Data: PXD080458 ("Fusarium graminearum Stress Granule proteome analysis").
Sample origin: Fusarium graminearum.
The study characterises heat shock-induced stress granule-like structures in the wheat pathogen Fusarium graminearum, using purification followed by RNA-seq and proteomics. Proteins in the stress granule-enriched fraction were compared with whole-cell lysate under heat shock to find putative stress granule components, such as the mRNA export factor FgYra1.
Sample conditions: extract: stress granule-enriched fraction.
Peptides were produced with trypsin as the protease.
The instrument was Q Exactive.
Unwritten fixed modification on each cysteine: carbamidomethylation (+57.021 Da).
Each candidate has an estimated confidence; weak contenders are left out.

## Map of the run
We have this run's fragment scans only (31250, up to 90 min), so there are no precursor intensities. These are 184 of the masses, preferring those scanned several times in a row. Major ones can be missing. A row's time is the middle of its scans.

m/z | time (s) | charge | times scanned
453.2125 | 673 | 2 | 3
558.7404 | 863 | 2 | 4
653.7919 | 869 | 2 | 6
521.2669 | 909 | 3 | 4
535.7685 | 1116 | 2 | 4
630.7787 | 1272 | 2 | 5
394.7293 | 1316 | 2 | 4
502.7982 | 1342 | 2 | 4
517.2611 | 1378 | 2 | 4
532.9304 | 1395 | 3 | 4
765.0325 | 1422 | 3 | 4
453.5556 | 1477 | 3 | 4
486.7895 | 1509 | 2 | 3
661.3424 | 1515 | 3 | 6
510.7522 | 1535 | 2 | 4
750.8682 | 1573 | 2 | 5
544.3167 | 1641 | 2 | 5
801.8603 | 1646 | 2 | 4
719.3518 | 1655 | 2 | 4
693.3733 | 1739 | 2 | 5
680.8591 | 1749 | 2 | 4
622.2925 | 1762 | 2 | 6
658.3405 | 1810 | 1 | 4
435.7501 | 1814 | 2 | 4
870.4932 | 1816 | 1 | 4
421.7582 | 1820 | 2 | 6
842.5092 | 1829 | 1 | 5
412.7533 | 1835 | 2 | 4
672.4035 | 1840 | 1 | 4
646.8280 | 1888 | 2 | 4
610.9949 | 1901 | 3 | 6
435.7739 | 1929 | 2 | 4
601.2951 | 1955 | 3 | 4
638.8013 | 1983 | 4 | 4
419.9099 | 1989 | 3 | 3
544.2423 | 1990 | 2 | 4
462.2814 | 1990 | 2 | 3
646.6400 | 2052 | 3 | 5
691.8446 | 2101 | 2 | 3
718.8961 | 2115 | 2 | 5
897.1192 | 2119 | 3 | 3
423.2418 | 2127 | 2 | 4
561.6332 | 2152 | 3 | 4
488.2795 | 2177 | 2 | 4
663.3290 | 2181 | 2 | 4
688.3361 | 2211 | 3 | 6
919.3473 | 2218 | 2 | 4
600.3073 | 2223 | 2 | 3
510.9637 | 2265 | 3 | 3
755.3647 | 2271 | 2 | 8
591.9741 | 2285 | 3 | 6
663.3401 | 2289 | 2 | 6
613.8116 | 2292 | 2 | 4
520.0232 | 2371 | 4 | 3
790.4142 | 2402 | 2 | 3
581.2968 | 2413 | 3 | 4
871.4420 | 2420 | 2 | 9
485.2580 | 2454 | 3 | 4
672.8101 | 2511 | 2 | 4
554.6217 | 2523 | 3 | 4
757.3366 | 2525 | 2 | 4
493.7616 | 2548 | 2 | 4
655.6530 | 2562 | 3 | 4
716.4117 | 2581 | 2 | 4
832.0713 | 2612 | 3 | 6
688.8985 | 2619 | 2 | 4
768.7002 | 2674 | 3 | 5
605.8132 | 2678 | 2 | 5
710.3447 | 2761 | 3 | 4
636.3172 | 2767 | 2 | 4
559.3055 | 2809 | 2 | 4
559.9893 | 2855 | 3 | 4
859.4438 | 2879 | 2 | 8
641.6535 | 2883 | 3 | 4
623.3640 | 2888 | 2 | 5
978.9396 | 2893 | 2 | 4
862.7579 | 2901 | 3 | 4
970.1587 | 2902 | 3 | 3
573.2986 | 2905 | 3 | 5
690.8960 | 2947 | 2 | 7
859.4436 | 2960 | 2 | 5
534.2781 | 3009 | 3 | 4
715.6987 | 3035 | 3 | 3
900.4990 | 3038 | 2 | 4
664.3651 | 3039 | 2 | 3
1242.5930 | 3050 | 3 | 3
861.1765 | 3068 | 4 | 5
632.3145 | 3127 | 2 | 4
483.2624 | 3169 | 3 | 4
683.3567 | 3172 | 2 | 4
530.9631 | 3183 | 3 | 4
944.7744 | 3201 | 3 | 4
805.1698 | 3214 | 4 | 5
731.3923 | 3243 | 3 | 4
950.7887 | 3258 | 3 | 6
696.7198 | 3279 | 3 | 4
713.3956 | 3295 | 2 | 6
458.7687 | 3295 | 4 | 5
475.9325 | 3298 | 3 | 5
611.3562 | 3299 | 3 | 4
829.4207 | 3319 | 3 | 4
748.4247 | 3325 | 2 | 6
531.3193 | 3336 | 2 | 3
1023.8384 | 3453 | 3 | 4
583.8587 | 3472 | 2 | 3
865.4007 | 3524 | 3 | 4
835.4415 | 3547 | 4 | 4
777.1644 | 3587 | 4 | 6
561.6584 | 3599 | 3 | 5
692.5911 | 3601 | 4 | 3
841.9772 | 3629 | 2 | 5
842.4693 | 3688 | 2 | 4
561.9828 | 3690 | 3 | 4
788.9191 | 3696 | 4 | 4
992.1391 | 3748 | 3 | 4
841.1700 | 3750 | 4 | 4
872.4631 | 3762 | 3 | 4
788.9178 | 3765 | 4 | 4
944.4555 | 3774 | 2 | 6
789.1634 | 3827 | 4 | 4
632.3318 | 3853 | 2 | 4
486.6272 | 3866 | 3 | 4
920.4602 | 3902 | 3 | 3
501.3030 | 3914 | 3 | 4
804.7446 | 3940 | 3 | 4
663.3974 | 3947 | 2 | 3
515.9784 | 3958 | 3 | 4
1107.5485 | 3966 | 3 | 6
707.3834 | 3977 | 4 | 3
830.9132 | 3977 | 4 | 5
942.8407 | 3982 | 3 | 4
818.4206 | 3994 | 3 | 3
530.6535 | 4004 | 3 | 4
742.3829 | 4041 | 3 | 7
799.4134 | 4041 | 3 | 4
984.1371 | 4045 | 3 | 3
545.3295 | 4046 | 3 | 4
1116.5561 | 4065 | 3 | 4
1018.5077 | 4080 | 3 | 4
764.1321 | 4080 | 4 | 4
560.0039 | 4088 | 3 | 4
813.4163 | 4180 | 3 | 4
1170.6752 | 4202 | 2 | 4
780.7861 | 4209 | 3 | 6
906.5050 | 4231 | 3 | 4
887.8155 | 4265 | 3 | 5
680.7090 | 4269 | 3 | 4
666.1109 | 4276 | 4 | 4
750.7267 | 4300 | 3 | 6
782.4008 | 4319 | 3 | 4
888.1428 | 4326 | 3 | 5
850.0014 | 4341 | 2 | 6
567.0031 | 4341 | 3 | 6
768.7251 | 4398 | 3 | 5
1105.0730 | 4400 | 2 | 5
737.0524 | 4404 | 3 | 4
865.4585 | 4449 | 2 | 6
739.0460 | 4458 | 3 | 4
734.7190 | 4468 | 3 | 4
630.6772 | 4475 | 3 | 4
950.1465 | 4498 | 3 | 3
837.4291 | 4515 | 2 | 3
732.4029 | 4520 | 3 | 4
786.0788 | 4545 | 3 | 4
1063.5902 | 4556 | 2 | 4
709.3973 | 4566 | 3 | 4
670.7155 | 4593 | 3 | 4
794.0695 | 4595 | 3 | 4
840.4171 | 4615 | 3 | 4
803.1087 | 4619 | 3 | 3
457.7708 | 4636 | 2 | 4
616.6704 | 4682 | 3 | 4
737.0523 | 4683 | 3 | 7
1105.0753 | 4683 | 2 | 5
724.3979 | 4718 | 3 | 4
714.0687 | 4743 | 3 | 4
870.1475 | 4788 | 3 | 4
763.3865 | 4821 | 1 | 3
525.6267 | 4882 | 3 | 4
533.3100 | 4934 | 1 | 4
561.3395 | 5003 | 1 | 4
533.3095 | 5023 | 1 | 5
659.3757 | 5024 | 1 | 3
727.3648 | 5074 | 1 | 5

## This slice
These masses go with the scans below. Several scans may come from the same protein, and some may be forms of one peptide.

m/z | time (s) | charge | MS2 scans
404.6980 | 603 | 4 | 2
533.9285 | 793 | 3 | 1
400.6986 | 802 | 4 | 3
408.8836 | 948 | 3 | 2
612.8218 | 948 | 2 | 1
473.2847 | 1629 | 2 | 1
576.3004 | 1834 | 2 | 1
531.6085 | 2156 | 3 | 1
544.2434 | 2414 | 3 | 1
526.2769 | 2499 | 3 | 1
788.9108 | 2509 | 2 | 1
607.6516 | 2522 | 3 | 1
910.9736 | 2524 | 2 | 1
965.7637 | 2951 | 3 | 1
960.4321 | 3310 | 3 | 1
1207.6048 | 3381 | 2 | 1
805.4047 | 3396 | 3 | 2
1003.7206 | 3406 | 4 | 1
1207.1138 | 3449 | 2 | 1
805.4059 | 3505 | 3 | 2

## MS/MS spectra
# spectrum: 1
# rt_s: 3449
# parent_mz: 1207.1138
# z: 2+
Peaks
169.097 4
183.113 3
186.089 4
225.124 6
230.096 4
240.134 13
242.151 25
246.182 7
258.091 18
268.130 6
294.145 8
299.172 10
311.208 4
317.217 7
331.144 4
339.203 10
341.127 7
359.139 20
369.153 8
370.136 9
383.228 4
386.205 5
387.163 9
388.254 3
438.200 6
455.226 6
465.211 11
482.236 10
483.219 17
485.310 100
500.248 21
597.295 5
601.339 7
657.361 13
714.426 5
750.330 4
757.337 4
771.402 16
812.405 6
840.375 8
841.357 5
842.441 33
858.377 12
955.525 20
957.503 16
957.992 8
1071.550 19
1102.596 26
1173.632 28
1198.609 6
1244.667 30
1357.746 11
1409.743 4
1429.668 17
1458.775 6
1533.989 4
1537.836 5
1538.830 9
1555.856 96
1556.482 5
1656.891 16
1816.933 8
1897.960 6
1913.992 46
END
Rank 1: IQGSNPCTPTLAAFLANGDPAAVK
Probability correct: 0.99
Source protein: Methylenetetrahydrofolate dehydrogenase [NAD(+)] (FUG_LOCUS431792, A0A4E9EFZ1, Gibberella zeae)
Fragment assignments:
- 169.097: PA internal
- 186.089: QG internal
- 225.124: b2-NH3
- 230.096: PC-CO internal
- 240.134: PAA internal
- 242.151: b2
- 246.182: y2
- 258.091: PC internal
- 299.172: b3
- 317.217: y3
- 339.203: PAAV internal
- 341.127: PCT-H2O internal
- 359.139: PCT internal
- 383.228: PTLA internal
- 386.205: b4
- 387.163: QGSN internal
- 388.254: y4
- 482.236: b5-H2O
- 483.219: b5-NH3
- 485.310: y5
- 500.248: b5
- 597.295: b6
- 601.339: PTLAAF internal
- 657.361: y7
- 757.337: b7
- 771.402: y8
- 840.375: b8-H2O
- 841.357: b8-NH3
- 842.441: y9
- 858.377: b8
- 955.525: y10
- 957.503: y19(2+)
- 1102.596: y11
- 1173.632: y12
- 1198.609: parent-NH3(2+)
- 1244.667: y13
- 1357.746: y14
- 1537.836: y16-H2O
- 1538.830: y16-NH3
- 1555.856: y16
- 1656.891: y17
- 1816.933: y18
- 1913.992: y19

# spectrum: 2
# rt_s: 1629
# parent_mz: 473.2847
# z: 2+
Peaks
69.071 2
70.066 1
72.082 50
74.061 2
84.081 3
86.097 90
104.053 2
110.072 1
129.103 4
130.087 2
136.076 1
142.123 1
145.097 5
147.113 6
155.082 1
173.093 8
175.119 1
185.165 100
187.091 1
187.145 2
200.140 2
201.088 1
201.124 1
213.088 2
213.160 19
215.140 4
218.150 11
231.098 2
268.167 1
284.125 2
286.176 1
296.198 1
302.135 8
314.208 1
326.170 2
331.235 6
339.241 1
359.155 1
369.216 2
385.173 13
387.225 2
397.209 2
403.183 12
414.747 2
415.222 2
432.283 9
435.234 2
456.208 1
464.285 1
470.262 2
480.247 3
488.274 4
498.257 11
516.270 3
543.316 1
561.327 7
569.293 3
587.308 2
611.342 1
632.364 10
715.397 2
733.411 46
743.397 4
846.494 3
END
Rank 1: VITAETIAK
Probability correct: 0.99
Source protein: Methylenetetrahydrofolate dehydrogenase [NAD(+)] (FUG_LOCUS431792, A0A4E9EFZ1, Gibberella zeae)
Fragment assignments:
- 72.082: imm. V
- 74.061: imm. T
- 84.081: imm. K-NH3
- 86.097: imm. L/I
- 129.103: y1-H2O
- 130.087: y1-NH3
- 145.097: TA-CO internal
- 147.113: y1
- 155.082: TA-H2O internal
- 173.093: TA internal
- 185.165: a2
- 187.145: IT-CO internal
- 200.140: y2-H2O
- 201.088: AE internal
- 201.124: y2-NH3
- 213.088: ET-H2O internal
- 213.160: b2
- 215.140: IT internal
- 218.150: y2
- 231.098: ET internal
- 268.167: ITA-H2O internal
- 284.125: TAE-H2O internal
- 286.176: ITA internal
- 296.198: b3-H2O
- 302.135: TAE internal
- 314.208: b3
- 331.235: y3
- 403.183: TAET internal
- 414.747: y8-H2O(2+)
- 415.222: ITAE internal
- 432.283: y4
- 464.285: parent-H2O(2+)
- 543.316: y5-H2O
- 561.327: y5
- 632.364: y6
- 715.397: y7-H2O
- 733.411: y7
- 846.494: y8

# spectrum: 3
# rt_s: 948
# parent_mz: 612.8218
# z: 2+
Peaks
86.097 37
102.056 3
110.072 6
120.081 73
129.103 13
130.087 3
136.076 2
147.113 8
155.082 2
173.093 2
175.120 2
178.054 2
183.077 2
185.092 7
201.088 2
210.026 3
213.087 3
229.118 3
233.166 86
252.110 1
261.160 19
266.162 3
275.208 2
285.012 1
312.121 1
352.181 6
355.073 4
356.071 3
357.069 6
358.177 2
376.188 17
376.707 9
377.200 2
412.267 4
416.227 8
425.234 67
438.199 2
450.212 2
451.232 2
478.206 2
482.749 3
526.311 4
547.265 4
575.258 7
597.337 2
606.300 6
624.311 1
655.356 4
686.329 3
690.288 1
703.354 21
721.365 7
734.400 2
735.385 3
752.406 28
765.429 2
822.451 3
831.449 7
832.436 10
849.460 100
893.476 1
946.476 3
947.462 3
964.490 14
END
Rank 1: FIDPPENHKK
Probability correct: 0.99
Source protein: Methylenetetrahydrofolate dehydrogenase [NAD(+)] (FUG_LOCUS431792, A0A4E9EFZ1, Gibberella zeae)
Fragment assignments:
- 86.097: imm. L/I
- 102.056: imm. E
- 110.072: imm. H
- 120.081: imm. F
- 129.103: y1-H2O
- 130.087: y1-NH3
- 147.113: y1
- 185.092: DP-CO internal
- 213.087: DP internal
- 229.118: ID internal
- 233.166: a2
- 252.110: NH internal
- 261.160: b2
- 266.162: HK internal
- 275.208: y2
- 358.177: b3-H2O
- 376.188: b3
- 376.707: y6(2+)
- 412.267: y3
- 416.227: y7-H2O(2+)
- 425.234: y7(2+)
- 438.199: PPEN internal
- 478.206: PENH internal
- 482.749: y8(2+)
- 526.311: y4
- 575.258: PPENH internal
- 606.300: PENHK internal
- 655.356: y5
- 703.354: PPENHK internal
- 734.400: y6-H2O
- 735.385: y6-NH3
- 752.406: y6
- 831.449: y7-H2O
- 832.436: y7-NH3
- 849.460: y7
- 946.476: y8-H2O
- 947.462: y8-NH3
- 964.490: y8

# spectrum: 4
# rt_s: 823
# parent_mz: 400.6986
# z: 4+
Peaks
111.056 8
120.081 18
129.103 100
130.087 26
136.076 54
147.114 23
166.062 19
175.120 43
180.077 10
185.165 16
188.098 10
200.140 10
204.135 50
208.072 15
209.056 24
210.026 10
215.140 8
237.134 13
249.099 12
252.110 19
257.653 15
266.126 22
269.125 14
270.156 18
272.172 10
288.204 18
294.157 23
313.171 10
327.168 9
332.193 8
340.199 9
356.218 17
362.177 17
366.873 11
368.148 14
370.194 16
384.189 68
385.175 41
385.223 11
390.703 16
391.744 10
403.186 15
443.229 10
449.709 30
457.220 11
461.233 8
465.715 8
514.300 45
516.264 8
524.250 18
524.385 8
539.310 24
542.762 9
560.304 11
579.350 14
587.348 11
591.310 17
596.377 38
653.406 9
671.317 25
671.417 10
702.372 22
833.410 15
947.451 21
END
Rank 1: HQHIHNMYHNIR
Probability correct: 0.99
Source protein: Methylenetetrahydrofolate dehydrogenase [NAD(+)] (FUG_LOCUS431792, A0A4E9EFZ1, Gibberella zeae)
Fragment assignments:
- 136.076: imm. Y
- 175.120: y1
- 249.099: b2-NH3
- 266.126: b2
- 270.156: y4(2+)
- 288.204: y2
- 327.168: b5(2+)
- 362.177: y8(3+)
- 384.189: b6(2+)
- 385.175: b3-H2O
- 385.223: y3-NH3
- 403.186: b3
- 449.709: b7(2+)
- 465.715: y7-NH3(2+)
- 516.264: b4
- 539.310: y4
- 542.762: y8(2+)
- 702.372: y5
- 833.410: y6
- 947.451: y7

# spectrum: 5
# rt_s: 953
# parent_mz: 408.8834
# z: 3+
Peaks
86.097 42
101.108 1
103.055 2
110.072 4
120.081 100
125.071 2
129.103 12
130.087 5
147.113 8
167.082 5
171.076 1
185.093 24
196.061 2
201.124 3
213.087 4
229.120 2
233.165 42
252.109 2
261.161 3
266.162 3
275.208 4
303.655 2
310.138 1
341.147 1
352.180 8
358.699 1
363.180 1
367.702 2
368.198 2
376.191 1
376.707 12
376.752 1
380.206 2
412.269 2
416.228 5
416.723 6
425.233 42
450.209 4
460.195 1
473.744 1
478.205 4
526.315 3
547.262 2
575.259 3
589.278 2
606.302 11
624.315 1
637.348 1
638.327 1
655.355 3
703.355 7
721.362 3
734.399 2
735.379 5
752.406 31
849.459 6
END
The same neutral mass as scan 3, in a different charge state and at about the same time. Shared peaks include that scan's y2, y3, y4, y5, y6, y6(2+), y7 and y7(2+).
Rank 1: FIDPPENHKK
Probability correct: 0.99
Source protein: Methylenetetrahydrofolate dehydrogenase [NAD(+)] (FUG_LOCUS431792, A0A4E9EFZ1, Gibberella zeae)
Fragment assignments:
- 86.097: imm. L/I
- 101.108: imm. K
- 110.072: imm. H
- 120.081: imm. F
- 129.103: y1-H2O
- 130.087: y1-NH3
- 147.113: y1
- 185.093: DP-CO internal
- 201.124: ID-CO internal
- 213.087: DP internal
- 229.120: ID internal
- 233.165: a2
- 252.109: NH internal
- 261.161: b2
- 266.162: HK internal
- 275.208: y2
- 310.138: DPP internal
- 341.147: PEN internal
- 367.702: y6-H2O(2+)
- 368.198: y6-NH3(2+)
- 376.191: b3
- 376.707: y6(2+)
- 380.206: NHK internal
- 412.269: y3
- 416.228: y7-H2O(2+)
- 416.723: y7-NH3(2+)
- 425.233: y7(2+)
- 473.744: y8-H2O(2+)
- 478.205: PENH internal
- 526.315: y4
- 575.259: PPENH internal
- 606.302: PENHK internal
- 637.348: y5-H2O
- 638.327: y5-NH3
- 655.355: y5
- 703.355: PPENHK internal
- 734.399: y6-H2O
- 735.379: y6-NH3
- 752.406: y6
- 849.459: y7

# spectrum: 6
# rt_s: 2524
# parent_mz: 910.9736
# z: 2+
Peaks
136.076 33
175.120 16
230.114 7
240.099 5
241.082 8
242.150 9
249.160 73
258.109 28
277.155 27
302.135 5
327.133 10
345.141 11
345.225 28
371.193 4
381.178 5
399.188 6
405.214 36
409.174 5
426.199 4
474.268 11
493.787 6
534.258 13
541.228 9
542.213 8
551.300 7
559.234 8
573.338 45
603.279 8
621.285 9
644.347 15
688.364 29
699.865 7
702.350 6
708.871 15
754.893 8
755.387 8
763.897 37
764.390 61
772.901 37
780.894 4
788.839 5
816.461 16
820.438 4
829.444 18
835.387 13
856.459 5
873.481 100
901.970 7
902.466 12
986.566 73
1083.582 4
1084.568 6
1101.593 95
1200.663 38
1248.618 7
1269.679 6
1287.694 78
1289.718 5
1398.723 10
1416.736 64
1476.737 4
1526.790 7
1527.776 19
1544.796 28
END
Rank 1: YIQESVDLGKDVEGLR
Probability correct: 0.99
Source protein: Methylenetetrahydrofolate dehydrogenase [NAD(+)] (FUG_LOCUS431792, A0A4E9EFZ1, Gibberella zeae)
Fragment assignments:
- 136.076: imm. Y
- 175.120: y1
- 230.114: QE-CO internal
- 240.099: QE-H2O internal
- 242.150: IQ internal
- 249.160: a2
- 258.109: QE internal
- 277.155: b2
- 302.135: SVD internal
- 327.133: QES-H2O internal
- 345.141: QES internal
- 345.225: y3
- 371.193: IQE internal
- 405.214: b3
- 474.268: y4
- 493.787: y9(2+)
- 534.258: b4
- 551.300: y10(2+)
- 573.338: y5
- 603.279: b5-H2O
- 621.285: b5
- 644.347: y12(2+)
- 688.364: y6
- 699.865: y13-H2O(2+)
- 702.350: b6-H2O
- 708.871: y13(2+)
- 763.897: y14-H2O(2+)
- 764.390: y14-NH3(2+)
- 772.901: y14(2+)
- 816.461: y7
- 820.438: y15-H2O(2+)
- 829.444: y15(2+)
- 835.387: b7
- 856.459: y8-NH3
- 873.481: y8
- 901.970: parent-H2O(2+)
- 902.466: parent-NH3(2+)
- 986.566: y9
- 1083.582: y10-H2O
- 1084.568: y10-NH3
- 1101.593: y10
- 1200.663: y11
- 1248.618: b11
- 1269.679: y12-H2O
- 1287.694: y12
- 1398.723: y13-H2O
- 1416.736: y13
- 1476.737: b13
- 1526.790: y14-H2O
- 1527.776: y14-NH3
- 1544.796: y14

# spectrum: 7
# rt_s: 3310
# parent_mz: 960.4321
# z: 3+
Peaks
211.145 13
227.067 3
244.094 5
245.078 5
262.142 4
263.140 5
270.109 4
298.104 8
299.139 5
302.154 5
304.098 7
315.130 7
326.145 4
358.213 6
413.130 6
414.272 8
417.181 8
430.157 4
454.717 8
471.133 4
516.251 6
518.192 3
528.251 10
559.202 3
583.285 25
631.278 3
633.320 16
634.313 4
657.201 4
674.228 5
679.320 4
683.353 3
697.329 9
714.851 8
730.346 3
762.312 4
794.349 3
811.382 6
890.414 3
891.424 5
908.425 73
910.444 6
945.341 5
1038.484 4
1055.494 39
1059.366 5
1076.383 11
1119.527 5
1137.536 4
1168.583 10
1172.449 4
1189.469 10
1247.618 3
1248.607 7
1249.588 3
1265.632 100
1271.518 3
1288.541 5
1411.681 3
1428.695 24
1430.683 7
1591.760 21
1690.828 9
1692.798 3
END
Rank 1: ANEDEDVDGMIVYYPIFPNNPSHDK
Probability correct: 0.99
Source protein: Methylenetetrahydrofolate dehydrogenase [NAD(+)] (FUG_LOCUS431792, A0A4E9EFZ1, Gibberella zeae)
Fragment assignments:
- 211.145: PI internal
- 227.067: ED-H2O internal
- 244.094: NE internal
- 245.078: ED internal
- 262.142: y2
- 263.140: VY internal
- 298.104: b3-NH3
- 302.154: GMI internal
- 304.098: DGM internal
- 315.130: b3
- 326.145: PNN internal
- 358.213: PIF internal
- 413.130: b4-NH3
- 417.181: DGMI internal
- 430.157: b4
- 454.717: y8(2+)
- 528.251: y9(2+)
- 559.202: b5
- 583.285: y5
- 633.320: y11(2+)
- 657.201: b6-NH3
- 674.228: b6
- 679.320: y6-H2O
- 683.353: PIFPNN internal
- 697.329: y6
- 714.851: y12(2+)
- 794.349: y7-NH3
- 890.414: y8-H2O
- 908.425: y8
- 945.341: b9
- 1055.494: y9
- 1059.366: b10-NH3
- 1076.383: b10
- 1168.583: y10
- 1172.449: b11-NH3
- 1189.469: b11
- 1247.618: y11-H2O
- 1248.607: y11-NH3
- 1265.632: y11
- 1271.518: b12-NH3
- 1288.541: b12
- 1411.681: y12-NH3
- 1428.695: y12
- 1591.760: y13
- 1690.828: y14

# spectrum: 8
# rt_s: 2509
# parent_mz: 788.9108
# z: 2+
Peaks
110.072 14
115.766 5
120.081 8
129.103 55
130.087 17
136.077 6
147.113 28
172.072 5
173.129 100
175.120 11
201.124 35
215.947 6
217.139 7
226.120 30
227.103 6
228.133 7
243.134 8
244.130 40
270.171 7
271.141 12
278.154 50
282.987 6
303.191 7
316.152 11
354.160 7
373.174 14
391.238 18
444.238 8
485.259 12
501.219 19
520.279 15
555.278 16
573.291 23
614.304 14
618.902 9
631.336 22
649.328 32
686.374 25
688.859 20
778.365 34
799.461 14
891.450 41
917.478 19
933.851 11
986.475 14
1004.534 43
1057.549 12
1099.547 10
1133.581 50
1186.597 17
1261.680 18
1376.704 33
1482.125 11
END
Rank 1: TVDKELLEEEIMK
Probability correct: 0.99
Source protein: Methylenetetrahydrofolate dehydrogenase [NAD(+)] (FUG_LOCUS431792, A0A4E9EFZ1, Gibberella zeae)
Fragment assignments:
- 129.103: y1-H2O
- 130.087: y1-NH3
- 147.113: y1
- 173.129: a2
- 201.124: b2
- 243.134: EL internal
- 244.130: DK internal
- 278.154: y2
- 316.152: b3
- 373.174: DKE internal
- 391.238: y3
- 444.238: b4
- 485.259: ELLE internal
- 501.219: LEEE internal
- 520.279: y4
- 555.278: b5-H2O
- 573.291: b5
- 631.336: y10(2+)
- 649.328: y5
- 686.374: b6
- 688.859: y11(2+)
- 778.365: y6
- 799.461: b7
- 891.450: y7
- 1004.534: y8
- 1057.549: b9
- 1133.581: y9
- 1186.597: b10
- 1261.680: y10
- 1376.704: y11

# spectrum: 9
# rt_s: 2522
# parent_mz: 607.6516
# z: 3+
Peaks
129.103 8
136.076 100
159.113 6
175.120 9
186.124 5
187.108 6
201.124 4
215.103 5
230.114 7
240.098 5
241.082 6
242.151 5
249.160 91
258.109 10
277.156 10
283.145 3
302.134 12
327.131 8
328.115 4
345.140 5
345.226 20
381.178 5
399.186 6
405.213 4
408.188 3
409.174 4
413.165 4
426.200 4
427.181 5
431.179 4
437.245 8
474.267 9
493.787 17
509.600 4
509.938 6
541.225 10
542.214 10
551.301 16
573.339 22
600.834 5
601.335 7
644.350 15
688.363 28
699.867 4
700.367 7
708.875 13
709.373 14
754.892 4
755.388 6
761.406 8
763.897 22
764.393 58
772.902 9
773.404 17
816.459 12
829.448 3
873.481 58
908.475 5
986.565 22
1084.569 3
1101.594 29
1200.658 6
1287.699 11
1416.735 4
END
The same neutral mass as scan 6, at another charge and at about the same time. Shared peaks include that scan's y10(2+), y11, y12, y12(2+), y13, y13(2+), y14(2+) and y15(2+).
Rank 1: YIQESVDLGKDVEGLR
Probability correct: 0.99
Source protein: Methylenetetrahydrofolate dehydrogenase [NAD(+)] (FUG_LOCUS431792, A0A4E9EFZ1, Gibberella zeae)
Fragment assignments:
- 136.076: imm. Y
- 159.113: SV-CO internal
- 175.120: y1
- 186.124: GK internal
- 187.108: SV internal
- 215.103: VD internal
- 230.114: QE-CO internal
- 240.098: QE-H2O internal
- 242.151: IQ internal
- 249.160: a2
- 258.109: QE internal
- 277.156: b2
- 302.134: SVD internal
- 327.131: QES-H2O internal
- 345.140: QES internal
- 345.226: y3
- 405.213: b3
- 431.179: ESVD internal
- 437.245: y8(2+)
- 474.267: y4
- 493.787: y9(2+)
- 551.301: y10(2+)
- 573.339: y5
- 600.834: y11(2+)
- 644.350: y12(2+)
- 688.363: y6
- 699.867: y13-H2O(2+)
- 700.367: y13-H2O(2+) 13C
- 708.875: y13(2+)
- 709.373: y13(2+) 13C
- 763.897: y14-H2O(2+)
- 764.393: y14-NH3(2+)
- 772.902: y14(2+)
- 773.404: y14(2+) 13C
- 816.459: y7
- 829.448: y15(2+)
- 873.481: y8
- 986.565: y9
- 1084.569: y10-NH3
- 1101.594: y10
- 1200.658: y11
- 1287.699: y12
- 1416.735: y13

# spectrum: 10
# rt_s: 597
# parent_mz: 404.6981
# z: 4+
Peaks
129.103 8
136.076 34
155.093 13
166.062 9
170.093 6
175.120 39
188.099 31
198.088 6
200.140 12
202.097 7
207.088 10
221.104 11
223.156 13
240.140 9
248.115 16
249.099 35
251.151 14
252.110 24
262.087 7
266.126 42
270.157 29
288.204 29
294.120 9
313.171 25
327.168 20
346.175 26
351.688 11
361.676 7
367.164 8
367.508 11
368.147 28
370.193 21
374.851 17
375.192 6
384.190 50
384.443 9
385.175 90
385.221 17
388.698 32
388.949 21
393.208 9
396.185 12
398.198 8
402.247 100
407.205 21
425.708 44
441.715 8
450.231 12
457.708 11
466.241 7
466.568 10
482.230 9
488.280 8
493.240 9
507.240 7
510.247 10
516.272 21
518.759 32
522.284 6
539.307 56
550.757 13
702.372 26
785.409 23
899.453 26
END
Compared with scan 4, this peptide measures about 16.00 Da heavier. Recurring here: that scan's b4, b5(2+), b6(2+), y1, y2, y4, y4(2+) and y5. Moved by the same mass, divided by the ion's charge: that scan's b7(2+) to 457.708, y8(2+) to 550.757, y8(3+) to 367.508.
Rank 1: HQHIHNM(ox)YHNIR
Probability correct: 0.99
Source protein: Methylenetetrahydrofolate dehydrogenase [NAD(+)] (FUG_LOCUS431792, A0A4E9EFZ1, Gibberella zeae)
Fragment assignments:
- 136.076: imm. Y
- 175.120: y1
- 202.097: b3(2+)
- 223.156: HI-CO internal
- 248.115: b2-H2O
- 249.099: b2-NH3
- 251.151: HI internal
- 252.110: HN internal
- 262.087: NM(ox) internal
- 266.126: b2
- 270.157: y4(2+)
- 288.204: y2
- 327.168: b5(2+)
- 351.688: y5(2+)
- 367.508: y8(3+)
- 375.192: a3
- 384.190: b6(2+)
- 385.175: b3-H2O
- 385.221: y3-NH3
- 388.698: parent-CH4SO(4+)
- 388.949: parent-CH4SO(4+) 13C
- 402.247: y3
- 450.231: y7-CH4SO(2+)
- 457.708: b7(2+)
- 482.230: y7(2+)
- 516.272: b4
- 518.759: y8-CH4SO(2+)
- 522.284: y4-NH3
- 539.307: y4
- 550.757: y8(2+)
- 702.372: y5
- 785.409: y6-CH4SO
- 899.453: y7-CH4SO

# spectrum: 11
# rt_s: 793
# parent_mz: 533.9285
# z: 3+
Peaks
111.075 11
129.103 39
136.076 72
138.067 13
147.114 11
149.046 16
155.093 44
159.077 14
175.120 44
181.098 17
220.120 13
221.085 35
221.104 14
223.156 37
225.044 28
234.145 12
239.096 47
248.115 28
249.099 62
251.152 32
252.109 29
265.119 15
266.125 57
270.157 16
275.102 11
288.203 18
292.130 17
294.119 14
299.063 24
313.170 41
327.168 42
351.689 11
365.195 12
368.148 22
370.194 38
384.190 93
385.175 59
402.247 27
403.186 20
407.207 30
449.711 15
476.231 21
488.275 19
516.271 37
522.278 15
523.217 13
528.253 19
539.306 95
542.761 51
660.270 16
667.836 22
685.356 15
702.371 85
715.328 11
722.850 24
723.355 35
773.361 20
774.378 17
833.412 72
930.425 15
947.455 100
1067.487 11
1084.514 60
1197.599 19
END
The same neutral mass as scan 4, in a different charge state. Shared peaks include scan 4's y1, y2, y4, y4(2+), y5, y6, y7 and y8(2+).
Rank 1: HQHIHNMYHNIR
Probability correct: 0.99
Source protein: Methylenetetrahydrofolate dehydrogenase [NAD(+)] (FUG_LOCUS431792, A0A4E9EFZ1, Gibberella zeae)
Fragment assignments:
- 136.076: imm. Y
- 175.120: y1
- 223.156: HI-CO internal
- 248.115: b2-H2O
- 249.099: b2-NH3
- 251.152: HI internal
- 252.109: HN internal
- 266.125: b2
- 270.157: y4(2+)
- 288.203: y2
- 327.168: b5(2+)
- 351.689: y5(2+)
- 365.195: IHN internal
- 384.190: b6(2+)
- 385.175: b3-H2O
- 402.247: y3
- 403.186: b3
- 449.711: b7(2+)
- 488.275: a4
- 516.271: b4
- 522.278: y4-NH3
- 528.253: parent-NH3(3+)
- 539.306: y4
- 542.761: y8(2+)
- 667.836: y10(2+)
- 702.371: y5
- 723.355: y11-NH3(2+)
- 833.412: y6
- 930.425: y7-NH3
- 947.455: y7
- 1067.487: y8-NH3
- 1084.514: y8
- 1197.599: y9

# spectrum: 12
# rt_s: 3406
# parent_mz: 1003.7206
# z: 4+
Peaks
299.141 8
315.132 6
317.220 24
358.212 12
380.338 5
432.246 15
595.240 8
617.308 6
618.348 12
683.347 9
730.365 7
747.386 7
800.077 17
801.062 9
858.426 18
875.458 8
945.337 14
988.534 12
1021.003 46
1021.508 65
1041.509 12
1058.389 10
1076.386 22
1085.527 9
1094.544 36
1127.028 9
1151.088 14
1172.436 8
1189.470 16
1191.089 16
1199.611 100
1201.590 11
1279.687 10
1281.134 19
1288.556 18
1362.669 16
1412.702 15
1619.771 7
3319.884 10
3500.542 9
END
Against scan 7, this peptide measures about 1132.58 Da heavier. Shared peaks include scan 7's b3, b9, b10, b11 and b12. Moved by the same mass, divided by the ion's charge: scan 7's y8(2+) to 1021.003 (y18(2+) here), y9(2+) to 1094.544 (y19(2+) here), y11(2+) to 1199.611 (y21(2+) here), y12(2+) to 1281.134 (y22(2+) here).
Rank 1: ANEDEDVDGMIVYYPIFPNNPSHDKYIQESVDLGK
Probability correct: 0.99
Source protein: Methylenetetrahydrofolate dehydrogenase [NAD(+)] (FUG_LOCUS431792, A0A4E9EFZ1, Gibberella zeae)
Fragment assignments:
- 315.132: b3
- 317.220: y3
- 358.212: PIF internal
- 432.246: y4
- 618.348: y6
- 730.365: y7-NH3
- 747.386: y7
- 800.077: y21(3+)
- 858.426: y15(2+)
- 875.458: y8
- 945.337: b9
- 988.534: y9
- 1021.003: y18(2+)
- 1021.508: y18(2+) 13C
- 1058.389: b10-H2O
- 1076.386: b10
- 1085.527: y19-H2O(2+)
- 1094.544: y19(2+)
- 1151.088: y20(2+)
- 1172.436: b11-NH3
- 1189.470: b11
- 1191.089: y21-NH3(2+)
- 1199.611: y21(2+)
- 1279.687: y11
- 1281.134: y22(2+)
- 1288.556: b12
- 1362.669: y23(2+)

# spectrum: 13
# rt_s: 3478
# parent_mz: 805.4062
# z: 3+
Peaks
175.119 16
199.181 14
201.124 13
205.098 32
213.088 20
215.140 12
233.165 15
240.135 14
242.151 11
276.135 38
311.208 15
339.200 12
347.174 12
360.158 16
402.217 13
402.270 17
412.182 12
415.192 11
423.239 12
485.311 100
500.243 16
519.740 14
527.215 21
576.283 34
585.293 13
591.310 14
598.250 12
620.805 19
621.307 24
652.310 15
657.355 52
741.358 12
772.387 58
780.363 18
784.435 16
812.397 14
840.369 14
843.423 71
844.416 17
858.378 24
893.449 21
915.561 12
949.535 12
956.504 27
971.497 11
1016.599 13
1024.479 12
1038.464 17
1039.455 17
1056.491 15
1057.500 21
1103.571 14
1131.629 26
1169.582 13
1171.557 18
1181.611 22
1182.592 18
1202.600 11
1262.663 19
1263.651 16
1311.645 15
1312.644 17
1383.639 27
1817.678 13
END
Relative to scan 1, this peptide measures about 0.98 Da heavier. The peaks in common include that scan's b2, b5, b8, y5 and y7. Moved by the same mass: scan 1's y8 to 772.387, y9 to 843.423, y10 to 956.504, y11 to 1103.571.
Rank 1: IQGSNPCTPTLAAFLAN(deam)GDPAAVK
Probability correct: 0.90
Source protein: Methylenetetrahydrofolate dehydrogenase [NAD(+)] (FUG_LOCUS431792, A0A4E9EFZ1, Gibberella zeae)
Fragment assignments:
- 240.135: PAA internal
- 242.151: b2
- 485.311: y5
- 500.243: b5
- 657.355: y7
- 772.387: y8
- 840.369: b8-H2O
- 843.423: y9
- 858.378: b8
- 956.504: y10
- 1038.464: b10-H2O
- 1039.455: b10-NH3
- 1056.491: b10
- 1103.571: y11
- 1169.582: b11
- 1311.645: b13
- 1312.644: b13 13C

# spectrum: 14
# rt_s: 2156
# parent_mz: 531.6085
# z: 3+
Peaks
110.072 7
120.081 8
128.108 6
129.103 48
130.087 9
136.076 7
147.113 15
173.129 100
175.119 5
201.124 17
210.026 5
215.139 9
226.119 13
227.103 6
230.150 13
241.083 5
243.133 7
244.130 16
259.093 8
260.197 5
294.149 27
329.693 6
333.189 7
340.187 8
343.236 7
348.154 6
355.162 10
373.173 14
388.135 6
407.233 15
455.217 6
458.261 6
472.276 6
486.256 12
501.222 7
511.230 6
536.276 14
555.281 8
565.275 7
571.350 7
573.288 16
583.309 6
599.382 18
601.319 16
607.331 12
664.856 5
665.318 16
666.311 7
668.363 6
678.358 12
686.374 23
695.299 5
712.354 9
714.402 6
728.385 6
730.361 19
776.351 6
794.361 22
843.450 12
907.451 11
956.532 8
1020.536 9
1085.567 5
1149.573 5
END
Against scan 8, this peptide measures about 16.00 Da heavier. The peaks in common include scan 8's b2, b5, b6 and y1. Moved by the same mass: that scan's y2 to 294.149, y3 to 407.233, y4 to 536.276, y5 to 665.318, y6 to 794.361.
Rank 1: TVDKELLEEEIM(ox)K
Probability correct: 0.99
Source protein: Methylenetetrahydrofolate dehydrogenase [NAD(+)] (FUG_LOCUS431792, A0A4E9EFZ1, Gibberella zeae)
Fragment assignments:
- 129.103: y1-H2O
- 130.087: y1-NH3
- 147.113: y1
- 173.129: a2
- 201.124: b2
- 215.139: EL-CO internal
- 230.150: y2-CH4SO
- 241.083: EE-H2O internal
- 243.133: EL internal
- 244.130: DK internal
- 259.093: EE internal
- 294.149: y2
- 343.236: y3-CH4SO
- 355.162: DKE-H2O internal
- 373.173: DKE internal
- 388.135: EEE internal
- 407.233: y3
- 472.276: y4-CH4SO
- 486.256: DKEL internal
- 501.222: LEEE internal
- 536.276: y4
- 555.281: b5-H2O
- 573.288: b5
- 601.319: y5-CH4SO
- 665.318: y5
- 668.363: b6-H2O
- 686.374: b6
- 730.361: y6-CH4SO
- 776.351: y6-H2O
- 794.361: y6
- 843.450: y7-CH4SO
- 907.451: y7
- 956.532: y8-CH4SO
- 1020.536: y8
- 1149.573: y9

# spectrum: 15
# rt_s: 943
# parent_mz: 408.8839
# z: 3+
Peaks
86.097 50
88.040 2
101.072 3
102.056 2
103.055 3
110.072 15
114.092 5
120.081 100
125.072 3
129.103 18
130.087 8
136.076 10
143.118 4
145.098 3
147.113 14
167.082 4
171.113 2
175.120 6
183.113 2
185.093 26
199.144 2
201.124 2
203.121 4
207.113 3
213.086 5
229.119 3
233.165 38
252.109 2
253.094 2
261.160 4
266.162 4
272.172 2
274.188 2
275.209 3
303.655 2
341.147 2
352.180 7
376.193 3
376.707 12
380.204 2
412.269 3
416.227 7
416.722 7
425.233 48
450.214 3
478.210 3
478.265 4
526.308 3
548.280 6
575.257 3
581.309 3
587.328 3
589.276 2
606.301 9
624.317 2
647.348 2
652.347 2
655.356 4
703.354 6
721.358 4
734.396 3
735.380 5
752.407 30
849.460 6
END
The same neutral mass as scan 3, at another charge and at about the same time. Shared peaks include scan 3's y2, y3, y4, y5, y6, y6(2+), y7 and y7(2+).
Rank 1: FIDPPENHKK
Probability correct: 0.99
Source protein: Methylenetetrahydrofolate dehydrogenase [NAD(+)] (FUG_LOCUS431792, A0A4E9EFZ1, Gibberella zeae)
Fragment assignments:
- 86.097: imm. L/I
- 88.040: imm. D
- 102.056: imm. E
- 110.072: imm. H
- 120.081: imm. F
- 129.103: y1-H2O
- 130.087: y1-NH3
- 147.113: y1
- 185.093: DP-CO internal
- 201.124: ID-CO internal
- 213.086: DP internal
- 229.119: ID internal
- 233.165: a2
- 252.109: NH internal
- 261.160: b2
- 266.162: HK internal
- 275.209: y2
- 341.147: PEN internal
- 376.707: y6(2+)
- 380.204: NHK internal
- 412.269: y3
- 416.227: y7-H2O(2+)
- 416.722: y7-NH3(2+)
- 425.233: y7(2+)
- 526.308: y4
- 575.257: PPENH internal
- 606.301: PENHK internal
- 655.356: y5
- 703.354: PPENHK internal
- 734.396: y6-H2O
- 735.380: y6-NH3
- 752.407: y6
- 849.460: y7

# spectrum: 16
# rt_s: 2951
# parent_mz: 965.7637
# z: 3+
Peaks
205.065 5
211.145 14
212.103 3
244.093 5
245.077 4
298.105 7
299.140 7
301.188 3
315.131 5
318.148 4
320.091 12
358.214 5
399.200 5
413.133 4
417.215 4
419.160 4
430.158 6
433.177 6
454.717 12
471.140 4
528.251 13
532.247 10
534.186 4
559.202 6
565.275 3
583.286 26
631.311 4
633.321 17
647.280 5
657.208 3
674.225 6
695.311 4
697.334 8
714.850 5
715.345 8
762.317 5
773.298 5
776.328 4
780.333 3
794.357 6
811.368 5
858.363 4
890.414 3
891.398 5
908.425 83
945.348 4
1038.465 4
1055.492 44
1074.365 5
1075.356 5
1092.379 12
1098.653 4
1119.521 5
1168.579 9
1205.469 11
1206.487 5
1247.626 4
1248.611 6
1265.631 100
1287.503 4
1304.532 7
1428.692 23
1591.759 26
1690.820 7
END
Compared with scan 7, the neutral mass is about 15.99 Da heavier. Shared peaks include scan 7's y9(2+), y10, y11, y11(2+), y12, y12(2+), y13 and y14. Shifted by that mass: scan 7's b10 to 1092.379, b11 to 1205.469, b12 to 1304.532.
Rank 1: ANEDEDVDGM(ox)IVYYPIFPNNPSHDK
Probability correct: 0.99
Source protein: Methylenetetrahydrofolate dehydrogenase [NAD(+)] (FUG_LOCUS431792, A0A4E9EFZ1, Gibberella zeae)
Fragment assignments:
- 205.065: GM(ox) internal
- 211.145: PI internal
- 212.103: PN internal
- 244.093: NE internal
- 245.077: ED internal
- 298.105: b3-NH3
- 315.131: b3
- 318.148: GM(ox)I internal
- 320.091: DGM(ox) internal
- 358.214: PIF internal
- 399.200: y3
- 413.133: b4-NH3
- 417.215: GM(ox)IV internal
- 419.160: VDGM(ox) internal
- 430.158: b4
- 433.177: DGM(ox)I internal
- 454.717: y8(2+)
- 528.251: y9(2+)
- 559.202: b5
- 565.275: y5-H2O
- 583.286: y5
- 633.321: y11(2+)
- 657.208: b6-NH3
- 674.225: b6
- 697.334: y6
- 714.850: y12(2+)
- 715.345: y12(2+) 13C
- 773.298: b7
- 811.368: y7
- 890.414: y8-H2O
- 891.398: y8-NH3
- 908.425: y8
- 945.348: b9
- 1038.465: y9-NH3
- 1055.492: y9
- 1074.365: b10-H2O
- 1075.356: b10-NH3
- 1092.379: b10
- 1168.579: y10
- 1205.469: b11
- 1247.626: y11-H2O
- 1248.611: y11-NH3
- 1265.631: y11
- 1287.503: b12-NH3
- 1304.532: b12
- 1428.692: y12
- 1591.759: y13
- 1690.820: y14

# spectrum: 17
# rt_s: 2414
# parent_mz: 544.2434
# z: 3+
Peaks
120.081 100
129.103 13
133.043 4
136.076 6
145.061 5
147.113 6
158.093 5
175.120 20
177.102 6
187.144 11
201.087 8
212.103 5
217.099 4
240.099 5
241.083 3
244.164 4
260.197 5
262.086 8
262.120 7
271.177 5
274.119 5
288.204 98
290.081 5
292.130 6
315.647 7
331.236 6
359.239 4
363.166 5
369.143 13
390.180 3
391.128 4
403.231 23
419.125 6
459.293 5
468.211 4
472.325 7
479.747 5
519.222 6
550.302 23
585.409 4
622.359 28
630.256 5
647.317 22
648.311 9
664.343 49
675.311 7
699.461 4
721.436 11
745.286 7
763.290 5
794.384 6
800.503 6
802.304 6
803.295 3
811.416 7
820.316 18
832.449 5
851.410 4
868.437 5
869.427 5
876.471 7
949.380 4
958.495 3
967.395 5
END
Rank 1: KTCEEN(deam)GFNFDLR
Probability correct: 0.98
Source protein: Methylenetetrahydrofolate dehydrogenase [NAD(+)] (FUG_LOCUS431792, A0A4E9EFZ1, Gibberella zeae)
Fragment assignments:
- 120.081: imm. F
- 133.043: imm. C(cam)
- 158.093: y1-NH3
- 175.120: y1
- 262.086: TC internal
- 262.120: FN internal
- 271.177: y2-NH3
- 288.204: y2
- 290.081: CE internal
- 390.180: b3
- 391.128: TCE internal
- 403.231: y3
- 419.125: CEE internal
- 519.222: b4
- 550.302: y4
- 630.256: b5-H2O
- 647.317: y5-NH3
- 664.343: y5
- 745.286: b6-H2O
- 763.290: b6
- 794.384: y6-NH3
- 802.304: b7-H2O
- 803.295: b7-NH3
- 811.416: y6
- 820.316: b7
- 851.410: y7-NH3
- 868.437: y7
- 949.380: b8-H2O
- 967.395: b8

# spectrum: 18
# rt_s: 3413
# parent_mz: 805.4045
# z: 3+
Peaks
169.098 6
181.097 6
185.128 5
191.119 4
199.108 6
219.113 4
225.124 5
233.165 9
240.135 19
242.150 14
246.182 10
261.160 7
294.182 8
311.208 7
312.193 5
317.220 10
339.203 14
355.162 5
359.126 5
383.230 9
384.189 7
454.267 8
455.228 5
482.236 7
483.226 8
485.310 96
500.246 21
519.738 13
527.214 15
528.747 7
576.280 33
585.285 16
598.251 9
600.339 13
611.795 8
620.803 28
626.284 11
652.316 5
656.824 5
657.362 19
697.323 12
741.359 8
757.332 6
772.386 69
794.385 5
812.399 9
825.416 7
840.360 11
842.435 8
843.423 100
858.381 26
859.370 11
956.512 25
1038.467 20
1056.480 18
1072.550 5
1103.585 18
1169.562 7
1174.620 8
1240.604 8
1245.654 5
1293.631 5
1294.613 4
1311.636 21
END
The same precursor as scan 13. Recurring here: scan 13's b11, b13, y5, y7, y8, y9, y10 and y11.
Rank 1: IQGSNPCTPTLAAFLAN(deam)GDPAAVK
Probability correct: 0.99
Source protein: Methylenetetrahydrofolate dehydrogenase [NAD(+)] (FUG_LOCUS431792, A0A4E9EFZ1, Gibberella zeae)
Fragment assignments:
- 169.098: PA internal
- 181.097: TP-H2O internal
- 185.128: LA internal
- 191.119: AF-CO internal
- 199.108: TP internal
- 219.113: AF internal
- 225.124: b2-NH3
- 233.165: FL-CO internal
- 240.135: PAA internal
- 242.150: b2
- 246.182: y2
- 261.160: FL internal
- 294.182: PTL-H2O internal
- 312.193: PTL internal
- 317.220: y3
- 339.203: PAAV internal
- 355.162: DPAA internal
- 383.230: PTLA internal
- 454.267: PTLAA internal
- 482.236: b5-H2O
- 483.226: b5-NH3
- 485.310: y5
- 500.246: b5
- 600.339: y6
- 657.362: y7
- 757.332: b7
- 772.386: y8
- 825.416: y9-H2O
- 840.360: b8-H2O
- 843.423: y9
- 858.381: b8
- 956.512: y10
- 1038.467: b10-H2O
- 1056.480: b10
- 1103.585: y11
- 1169.562: b11
- 1174.620: y12
- 1240.604: b12
- 1245.654: y13
- 1293.631: b13-H2O
- 1294.613: b13-NH3
- 1311.636: b13

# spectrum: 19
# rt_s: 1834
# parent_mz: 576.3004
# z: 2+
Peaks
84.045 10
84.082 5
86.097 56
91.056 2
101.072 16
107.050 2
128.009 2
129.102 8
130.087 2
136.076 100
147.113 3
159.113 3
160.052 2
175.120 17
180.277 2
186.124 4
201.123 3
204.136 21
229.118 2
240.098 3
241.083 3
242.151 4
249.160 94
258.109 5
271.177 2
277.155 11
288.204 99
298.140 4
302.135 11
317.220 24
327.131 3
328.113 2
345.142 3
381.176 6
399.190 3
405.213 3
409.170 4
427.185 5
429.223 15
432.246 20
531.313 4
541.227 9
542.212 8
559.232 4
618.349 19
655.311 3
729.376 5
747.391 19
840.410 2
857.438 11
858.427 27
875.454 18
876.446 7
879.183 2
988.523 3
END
Against scan 6, this peptide measures about 669.35 Da lighter. Shared peaks include scan 6's b2 and b3. Moved by the same mass: scan 6's y7 to 147.113 (y1 here), y8 to 204.136 (y2 here), y9 to 317.220 (y3 here), y10 to 432.246 (y4 here), y11 to 531.313 (y5 here).
Rank 1: YIQESVDLGK
Probability correct: 0.99
Source protein: Methylenetetrahydrofolate dehydrogenase [NAD(+)] (FUG_LOCUS431792, A0A4E9EFZ1, Gibberella zeae)
Fragment assignments:
- 84.045: imm. E-H2O
- 84.082: imm. K-NH3
- 86.097: imm. L/I
- 101.072: imm. Q
- 129.102: y1-H2O
- 130.087: y1-NH3
- 136.076: imm. Y
- 147.113: y1
- 186.124: y2-H2O
- 201.123: DL-CO internal
- 204.136: y2
- 229.118: DL internal
- 240.098: QE-H2O internal
- 242.151: IQ internal
- 249.160: a2
- 258.109: QE internal
- 277.155: b2
- 302.135: SVD internal
- 317.220: y3
- 327.131: QES-H2O internal
- 345.142: QES internal
- 405.213: b3
- 429.223: y8-H2O(2+)
- 432.246: y4
- 531.313: y5
- 618.349: y6
- 729.376: y7-H2O
- 747.391: y7
- 857.438: y8-H2O
- 858.427: y8-NH3
- 875.454: y8
- 988.523: y9

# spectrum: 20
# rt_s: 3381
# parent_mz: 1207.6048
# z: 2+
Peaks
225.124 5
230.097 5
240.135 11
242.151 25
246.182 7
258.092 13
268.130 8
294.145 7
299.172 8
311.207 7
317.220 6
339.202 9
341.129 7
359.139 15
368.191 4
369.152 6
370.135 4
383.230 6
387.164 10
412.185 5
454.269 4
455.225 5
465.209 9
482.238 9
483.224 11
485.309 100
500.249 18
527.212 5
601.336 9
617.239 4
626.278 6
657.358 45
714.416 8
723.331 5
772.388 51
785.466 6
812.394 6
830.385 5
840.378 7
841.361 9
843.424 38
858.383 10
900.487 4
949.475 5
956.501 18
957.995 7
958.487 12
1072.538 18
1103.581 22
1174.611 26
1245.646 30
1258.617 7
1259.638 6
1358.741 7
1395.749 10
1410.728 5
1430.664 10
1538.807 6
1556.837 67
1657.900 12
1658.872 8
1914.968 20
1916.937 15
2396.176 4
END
Same neutral mass as scan 13, at another charge, but 2 min earlier. Shared peaks include scan 13's b5, b8, y5, y7, y8, y9, y10 and y11.
Rank 1: IQGSNPCTPTLAAFLAN(deam)GDPAAVK
Probability correct: 0.99
Source protein: Methylenetetrahydrofolate dehydrogenase [NAD(+)] (FUG_LOCUS431792, A0A4E9EFZ1, Gibberella zeae)
Fragment assignments:
- 225.124: b2-NH3
- 230.097: PC-CO internal
- 240.135: PAA internal
- 242.151: b2
- 246.182: y2
- 258.092: PC internal
- 299.172: b3
- 317.220: y3
- 339.202: PAAV internal
- 341.129: PCT-H2O internal
- 359.139: PCT internal
- 368.191: b4-H2O
- 383.230: PTLA internal
- 387.164: QGSN internal
- 454.269: PTLAA internal
- 482.238: b5-H2O
- 483.224: b5-NH3
- 485.309: y5
- 500.249: b5
- 601.336: PTLAAF internal
- 657.358: y7
- 772.388: y8
- 830.385: a8
- 840.378: b8-H2O
- 841.361: b8-NH3
- 843.424: y9
- 858.383: b8
- 949.475: y19-NH3(2+)
- 956.501: y10
- 957.995: y19(2+)
- 1103.581: y11
- 1174.611: y12
- 1245.646: y13
- 1358.741: y14
- 1556.837: y16
- 1657.900: y17
- 1914.968: y19

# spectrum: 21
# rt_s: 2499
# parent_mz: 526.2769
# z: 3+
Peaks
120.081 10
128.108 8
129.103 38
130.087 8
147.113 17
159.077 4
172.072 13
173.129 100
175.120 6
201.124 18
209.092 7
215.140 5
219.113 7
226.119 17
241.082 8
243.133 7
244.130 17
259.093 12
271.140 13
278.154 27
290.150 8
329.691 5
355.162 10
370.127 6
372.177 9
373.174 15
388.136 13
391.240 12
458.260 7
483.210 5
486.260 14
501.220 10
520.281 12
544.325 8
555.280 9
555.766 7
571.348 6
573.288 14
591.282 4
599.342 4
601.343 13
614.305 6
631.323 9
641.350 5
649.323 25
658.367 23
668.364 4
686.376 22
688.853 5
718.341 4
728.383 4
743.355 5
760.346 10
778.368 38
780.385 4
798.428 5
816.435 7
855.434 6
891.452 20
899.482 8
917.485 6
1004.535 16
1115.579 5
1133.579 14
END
Same neutral mass as scan 8, at another charge and at about the same time. Shared peaks include scan 8's y3, y4, y5, y6, y7, y8, y9 and y11(2+).
Rank 1: TVDKELLEEEIMK
Probability correct: 0.99
Source protein: Methylenetetrahydrofolate dehydrogenase [NAD(+)] (FUG_LOCUS431792, A0A4E9EFZ1, Gibberella zeae)
Fragment assignments:
- 129.103: y1-H2O
- 130.087: y1-NH3
- 147.113: y1
- 173.129: a2
- 201.124: b2
- 215.140: EL-CO internal
- 241.082: EE-H2O internal
- 243.133: EL internal
- 244.130: DK internal
- 259.093: EE internal
- 278.154: y2
- 355.162: DKE-H2O internal
- 370.127: EEE-H2O internal
- 372.177: LEE internal
- 373.174: DKE internal
- 388.136: EEE internal
- 391.240: y3
- 486.260: DKEL internal
- 501.220: LEEE internal
- 520.281: y4
- 555.280: b5-H2O
- 573.288: b5
- 649.323: y5
- 668.364: b6-H2O
- 686.376: b6
- 688.853: y11(2+)
- 778.368: y6
- 891.452: y7
- 1004.535: y8
- 1133.579: y9

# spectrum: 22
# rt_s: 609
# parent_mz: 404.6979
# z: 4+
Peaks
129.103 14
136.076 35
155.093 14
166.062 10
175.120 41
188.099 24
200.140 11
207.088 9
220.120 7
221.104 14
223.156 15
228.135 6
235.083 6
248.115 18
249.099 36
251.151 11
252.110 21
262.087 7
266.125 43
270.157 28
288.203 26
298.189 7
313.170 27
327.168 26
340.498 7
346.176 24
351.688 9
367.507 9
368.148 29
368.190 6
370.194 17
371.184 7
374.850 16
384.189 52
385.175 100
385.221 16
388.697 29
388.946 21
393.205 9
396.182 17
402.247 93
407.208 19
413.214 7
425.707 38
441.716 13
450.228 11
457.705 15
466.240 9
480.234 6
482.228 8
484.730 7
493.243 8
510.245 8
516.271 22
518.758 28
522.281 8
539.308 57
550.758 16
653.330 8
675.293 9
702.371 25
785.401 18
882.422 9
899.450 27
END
The same precursor as scan 10 and at about the same time. Shared peaks include that scan's y3, y4, y4(2+), y5, y5(2+), y7(2+), y8(2+) and y8(3+).
Rank 1: HQHIHNM(ox)YHNIR
Probability correct: 0.99
Source protein: Methylenetetrahydrofolate dehydrogenase [NAD(+)] (FUG_LOCUS431792, A0A4E9EFZ1, Gibberella zeae)
Fragment assignments:
- 136.076: imm. Y
- 175.120: y1
- 200.140: NI-CO internal
- 223.156: HI-CO internal
- 228.135: NI internal
- 248.115: b2-H2O
- 249.099: b2-NH3
- 251.151: HI internal
- 252.110: HN internal
- 262.087: NM(ox) internal
- 266.125: b2
- 270.157: y4(2+)
- 288.203: y2
- 327.168: b5(2+)
- 351.688: y5(2+)
- 367.507: y8(3+)
- 384.189: b6(2+)
- 385.175: b3-H2O
- 385.221: y3-NH3
- 388.697: parent-CH4SO(4+)
- 388.946: parent-CH4SO(4+) 13C
- 402.247: y3
- 450.228: y7-CH4SO(2+)
- 457.705: b7(2+)
- 482.228: y7(2+)
- 516.271: b4
- 518.758: y8-CH4SO(2+)
- 522.281: y4-NH3
- 539.308: y4
- 550.758: y8(2+)
- 653.330: b5
- 702.371: y5
- 899.450: y7-CH4SO

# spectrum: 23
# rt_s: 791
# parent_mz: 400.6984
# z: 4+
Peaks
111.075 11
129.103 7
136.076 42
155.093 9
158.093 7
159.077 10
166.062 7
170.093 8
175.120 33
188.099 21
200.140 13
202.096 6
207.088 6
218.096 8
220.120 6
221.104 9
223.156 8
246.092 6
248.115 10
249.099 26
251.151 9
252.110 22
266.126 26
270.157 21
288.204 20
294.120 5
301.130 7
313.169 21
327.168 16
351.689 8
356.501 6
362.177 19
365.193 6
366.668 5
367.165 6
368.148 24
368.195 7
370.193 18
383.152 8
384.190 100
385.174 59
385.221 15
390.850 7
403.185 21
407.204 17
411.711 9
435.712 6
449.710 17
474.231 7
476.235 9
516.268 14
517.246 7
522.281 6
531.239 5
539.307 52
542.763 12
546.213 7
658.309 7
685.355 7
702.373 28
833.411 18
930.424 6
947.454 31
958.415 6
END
Same precursor as scan 4. Shared peaks include scan 4's y2, y4, y4(2+), y5, y6, y7, y8(2+) and y8(3+).
Rank 1: HQHIHNMYHNIR
Probability correct: 0.99
Source protein: Methylenetetrahydrofolate dehydrogenase [NAD(+)] (FUG_LOCUS431792, A0A4E9EFZ1, Gibberella zeae)
Fragment assignments:
- 136.076: imm. Y
- 158.093: y1-NH3
- 175.120: y1
- 202.096: b3(2+)
- 218.096: NM-CO internal
- 223.156: HI-CO internal
- 246.092: NM internal
- 248.115: b2-H2O
- 249.099: b2-NH3
- 251.151: HI internal
- 252.110: HN internal
- 266.126: b2
- 270.157: y4(2+)
- 288.204: y2
- 301.130: YH internal
- 327.168: b5(2+)
- 351.689: y5(2+)
- 362.177: y8(3+)
- 365.193: IHN internal
- 383.152: HNM internal
- 384.190: b6(2+)
- 385.174: b3-H2O
- 385.221: y3-NH3
- 403.185: b3
- 449.710: b7(2+)
- 474.231: y7(2+)
- 516.268: b4
- 522.281: y4-NH3
- 531.239: b8(2+)
- 539.307: y4
- 542.763: y8(2+)
- 546.213: HNMY internal
- 702.373: y5
- 833.411: y6
- 930.424: y7-NH3
- 947.454: y7

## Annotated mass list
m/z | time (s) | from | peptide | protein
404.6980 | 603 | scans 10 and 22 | HQHIHNM(ox)YHNIR | Methylenetetrahydrofolate dehydrogenase [NAD(+)] (A0A4E9EFZ1)
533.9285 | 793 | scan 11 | HQHIHNMYHNIR | Methylenetetrahydrofolate dehydrogenase [NAD(+)] (A0A4E9EFZ1)
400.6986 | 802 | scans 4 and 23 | HQHIHNMYHNIR | Methylenetetrahydrofolate dehydrogenase [NAD(+)] (A0A4E9EFZ1)
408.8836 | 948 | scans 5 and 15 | FIDPPENHKK | Methylenetetrahydrofolate dehydrogenase [NAD(+)] (A0A4E9EFZ1)
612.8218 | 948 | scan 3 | FIDPPENHKK | Methylenetetrahydrofolate dehydrogenase [NAD(+)] (A0A4E9EFZ1)
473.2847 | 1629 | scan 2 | VITAETIAK | Methylenetetrahydrofolate dehydrogenase [NAD(+)] (A0A4E9EFZ1)
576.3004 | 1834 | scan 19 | YIQESVDLGK | Methylenetetrahydrofolate dehydrogenase [NAD(+)] (A0A4E9EFZ1)
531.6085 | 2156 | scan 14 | TVDKELLEEEIM(ox)K | Methylenetetrahydrofolate dehydrogenase [NAD(+)] (A0A4E9EFZ1)
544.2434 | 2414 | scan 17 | KTCEEN(deam)GFNFDLR | Methylenetetrahydrofolate dehydrogenase [NAD(+)] (A0A4E9EFZ1)
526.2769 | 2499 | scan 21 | TVDKELLEEEIMK | Methylenetetrahydrofolate dehydrogenase [NAD(+)] (A0A4E9EFZ1)
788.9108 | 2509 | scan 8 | TVDKELLEEEIMK | Methylenetetrahydrofolate dehydrogenase [NAD(+)] (A0A4E9EFZ1)
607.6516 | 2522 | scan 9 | YIQESVDLGKDVEGLR | Methylenetetrahydrofolate dehydrogenase [NAD(+)] (A0A4E9EFZ1)
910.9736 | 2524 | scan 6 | YIQESVDLGKDVEGLR | Methylenetetrahydrofolate dehydrogenase [NAD(+)] (A0A4E9EFZ1)
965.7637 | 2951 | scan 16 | ANEDEDVDGM(ox)IVYYPIFPNNPSHDK | Methylenetetrahydrofolate dehydrogenase [NAD(+)] (A0A4E9EFZ1)
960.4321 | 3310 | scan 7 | ANEDEDVDGMIVYYPIFPNNPSHDK | Methylenetetrahydrofolate dehydrogenase [NAD(+)] (A0A4E9EFZ1)
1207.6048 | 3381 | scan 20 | IQGSNPCTPTLAAFLAN(deam)GDPAAVK | Methylenetetrahydrofolate dehydrogenase [NAD(+)] (A0A4E9EFZ1)
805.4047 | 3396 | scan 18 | IQGSNPCTPTLAAFLAN(deam)GDPAAVK | Methylenetetrahydrofolate dehydrogenase [NAD(+)] (A0A4E9EFZ1)
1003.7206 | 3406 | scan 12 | ANEDEDVDGMIVYYPIFPNNPSHDKYIQESVDLGK | Methylenetetrahydrofolate dehydrogenase [NAD(+)] (A0A4E9EFZ1)
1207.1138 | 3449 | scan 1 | IQGSNPCTPTLAAFLANGDPAAVK | Methylenetetrahydrofolate dehydrogenase [NAD(+)] (A0A4E9EFZ1)
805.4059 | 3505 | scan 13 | IQGSNPCTPTLAAFLAN(deam)GDPAAVK | Methylenetetrahydrofolate dehydrogenase [NAD(+)] (A0A4E9EFZ1)

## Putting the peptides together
- Scans 1, 2, 3, 4, 5, 6, 7, 8, 9, 10, 11, 12, 13, 14, 15, 16, 17, 18, 19, 20, 21, 22 and 23: 10 peptides of Methylenetetrahydrofolate dehydrogenase [NAD(+)] (FUG_LOCUS431792, A0A4E9EFZ1, Gibberella zeae). These scans cover residues 73-81, 94-117 and 124-212 of its 399 residues.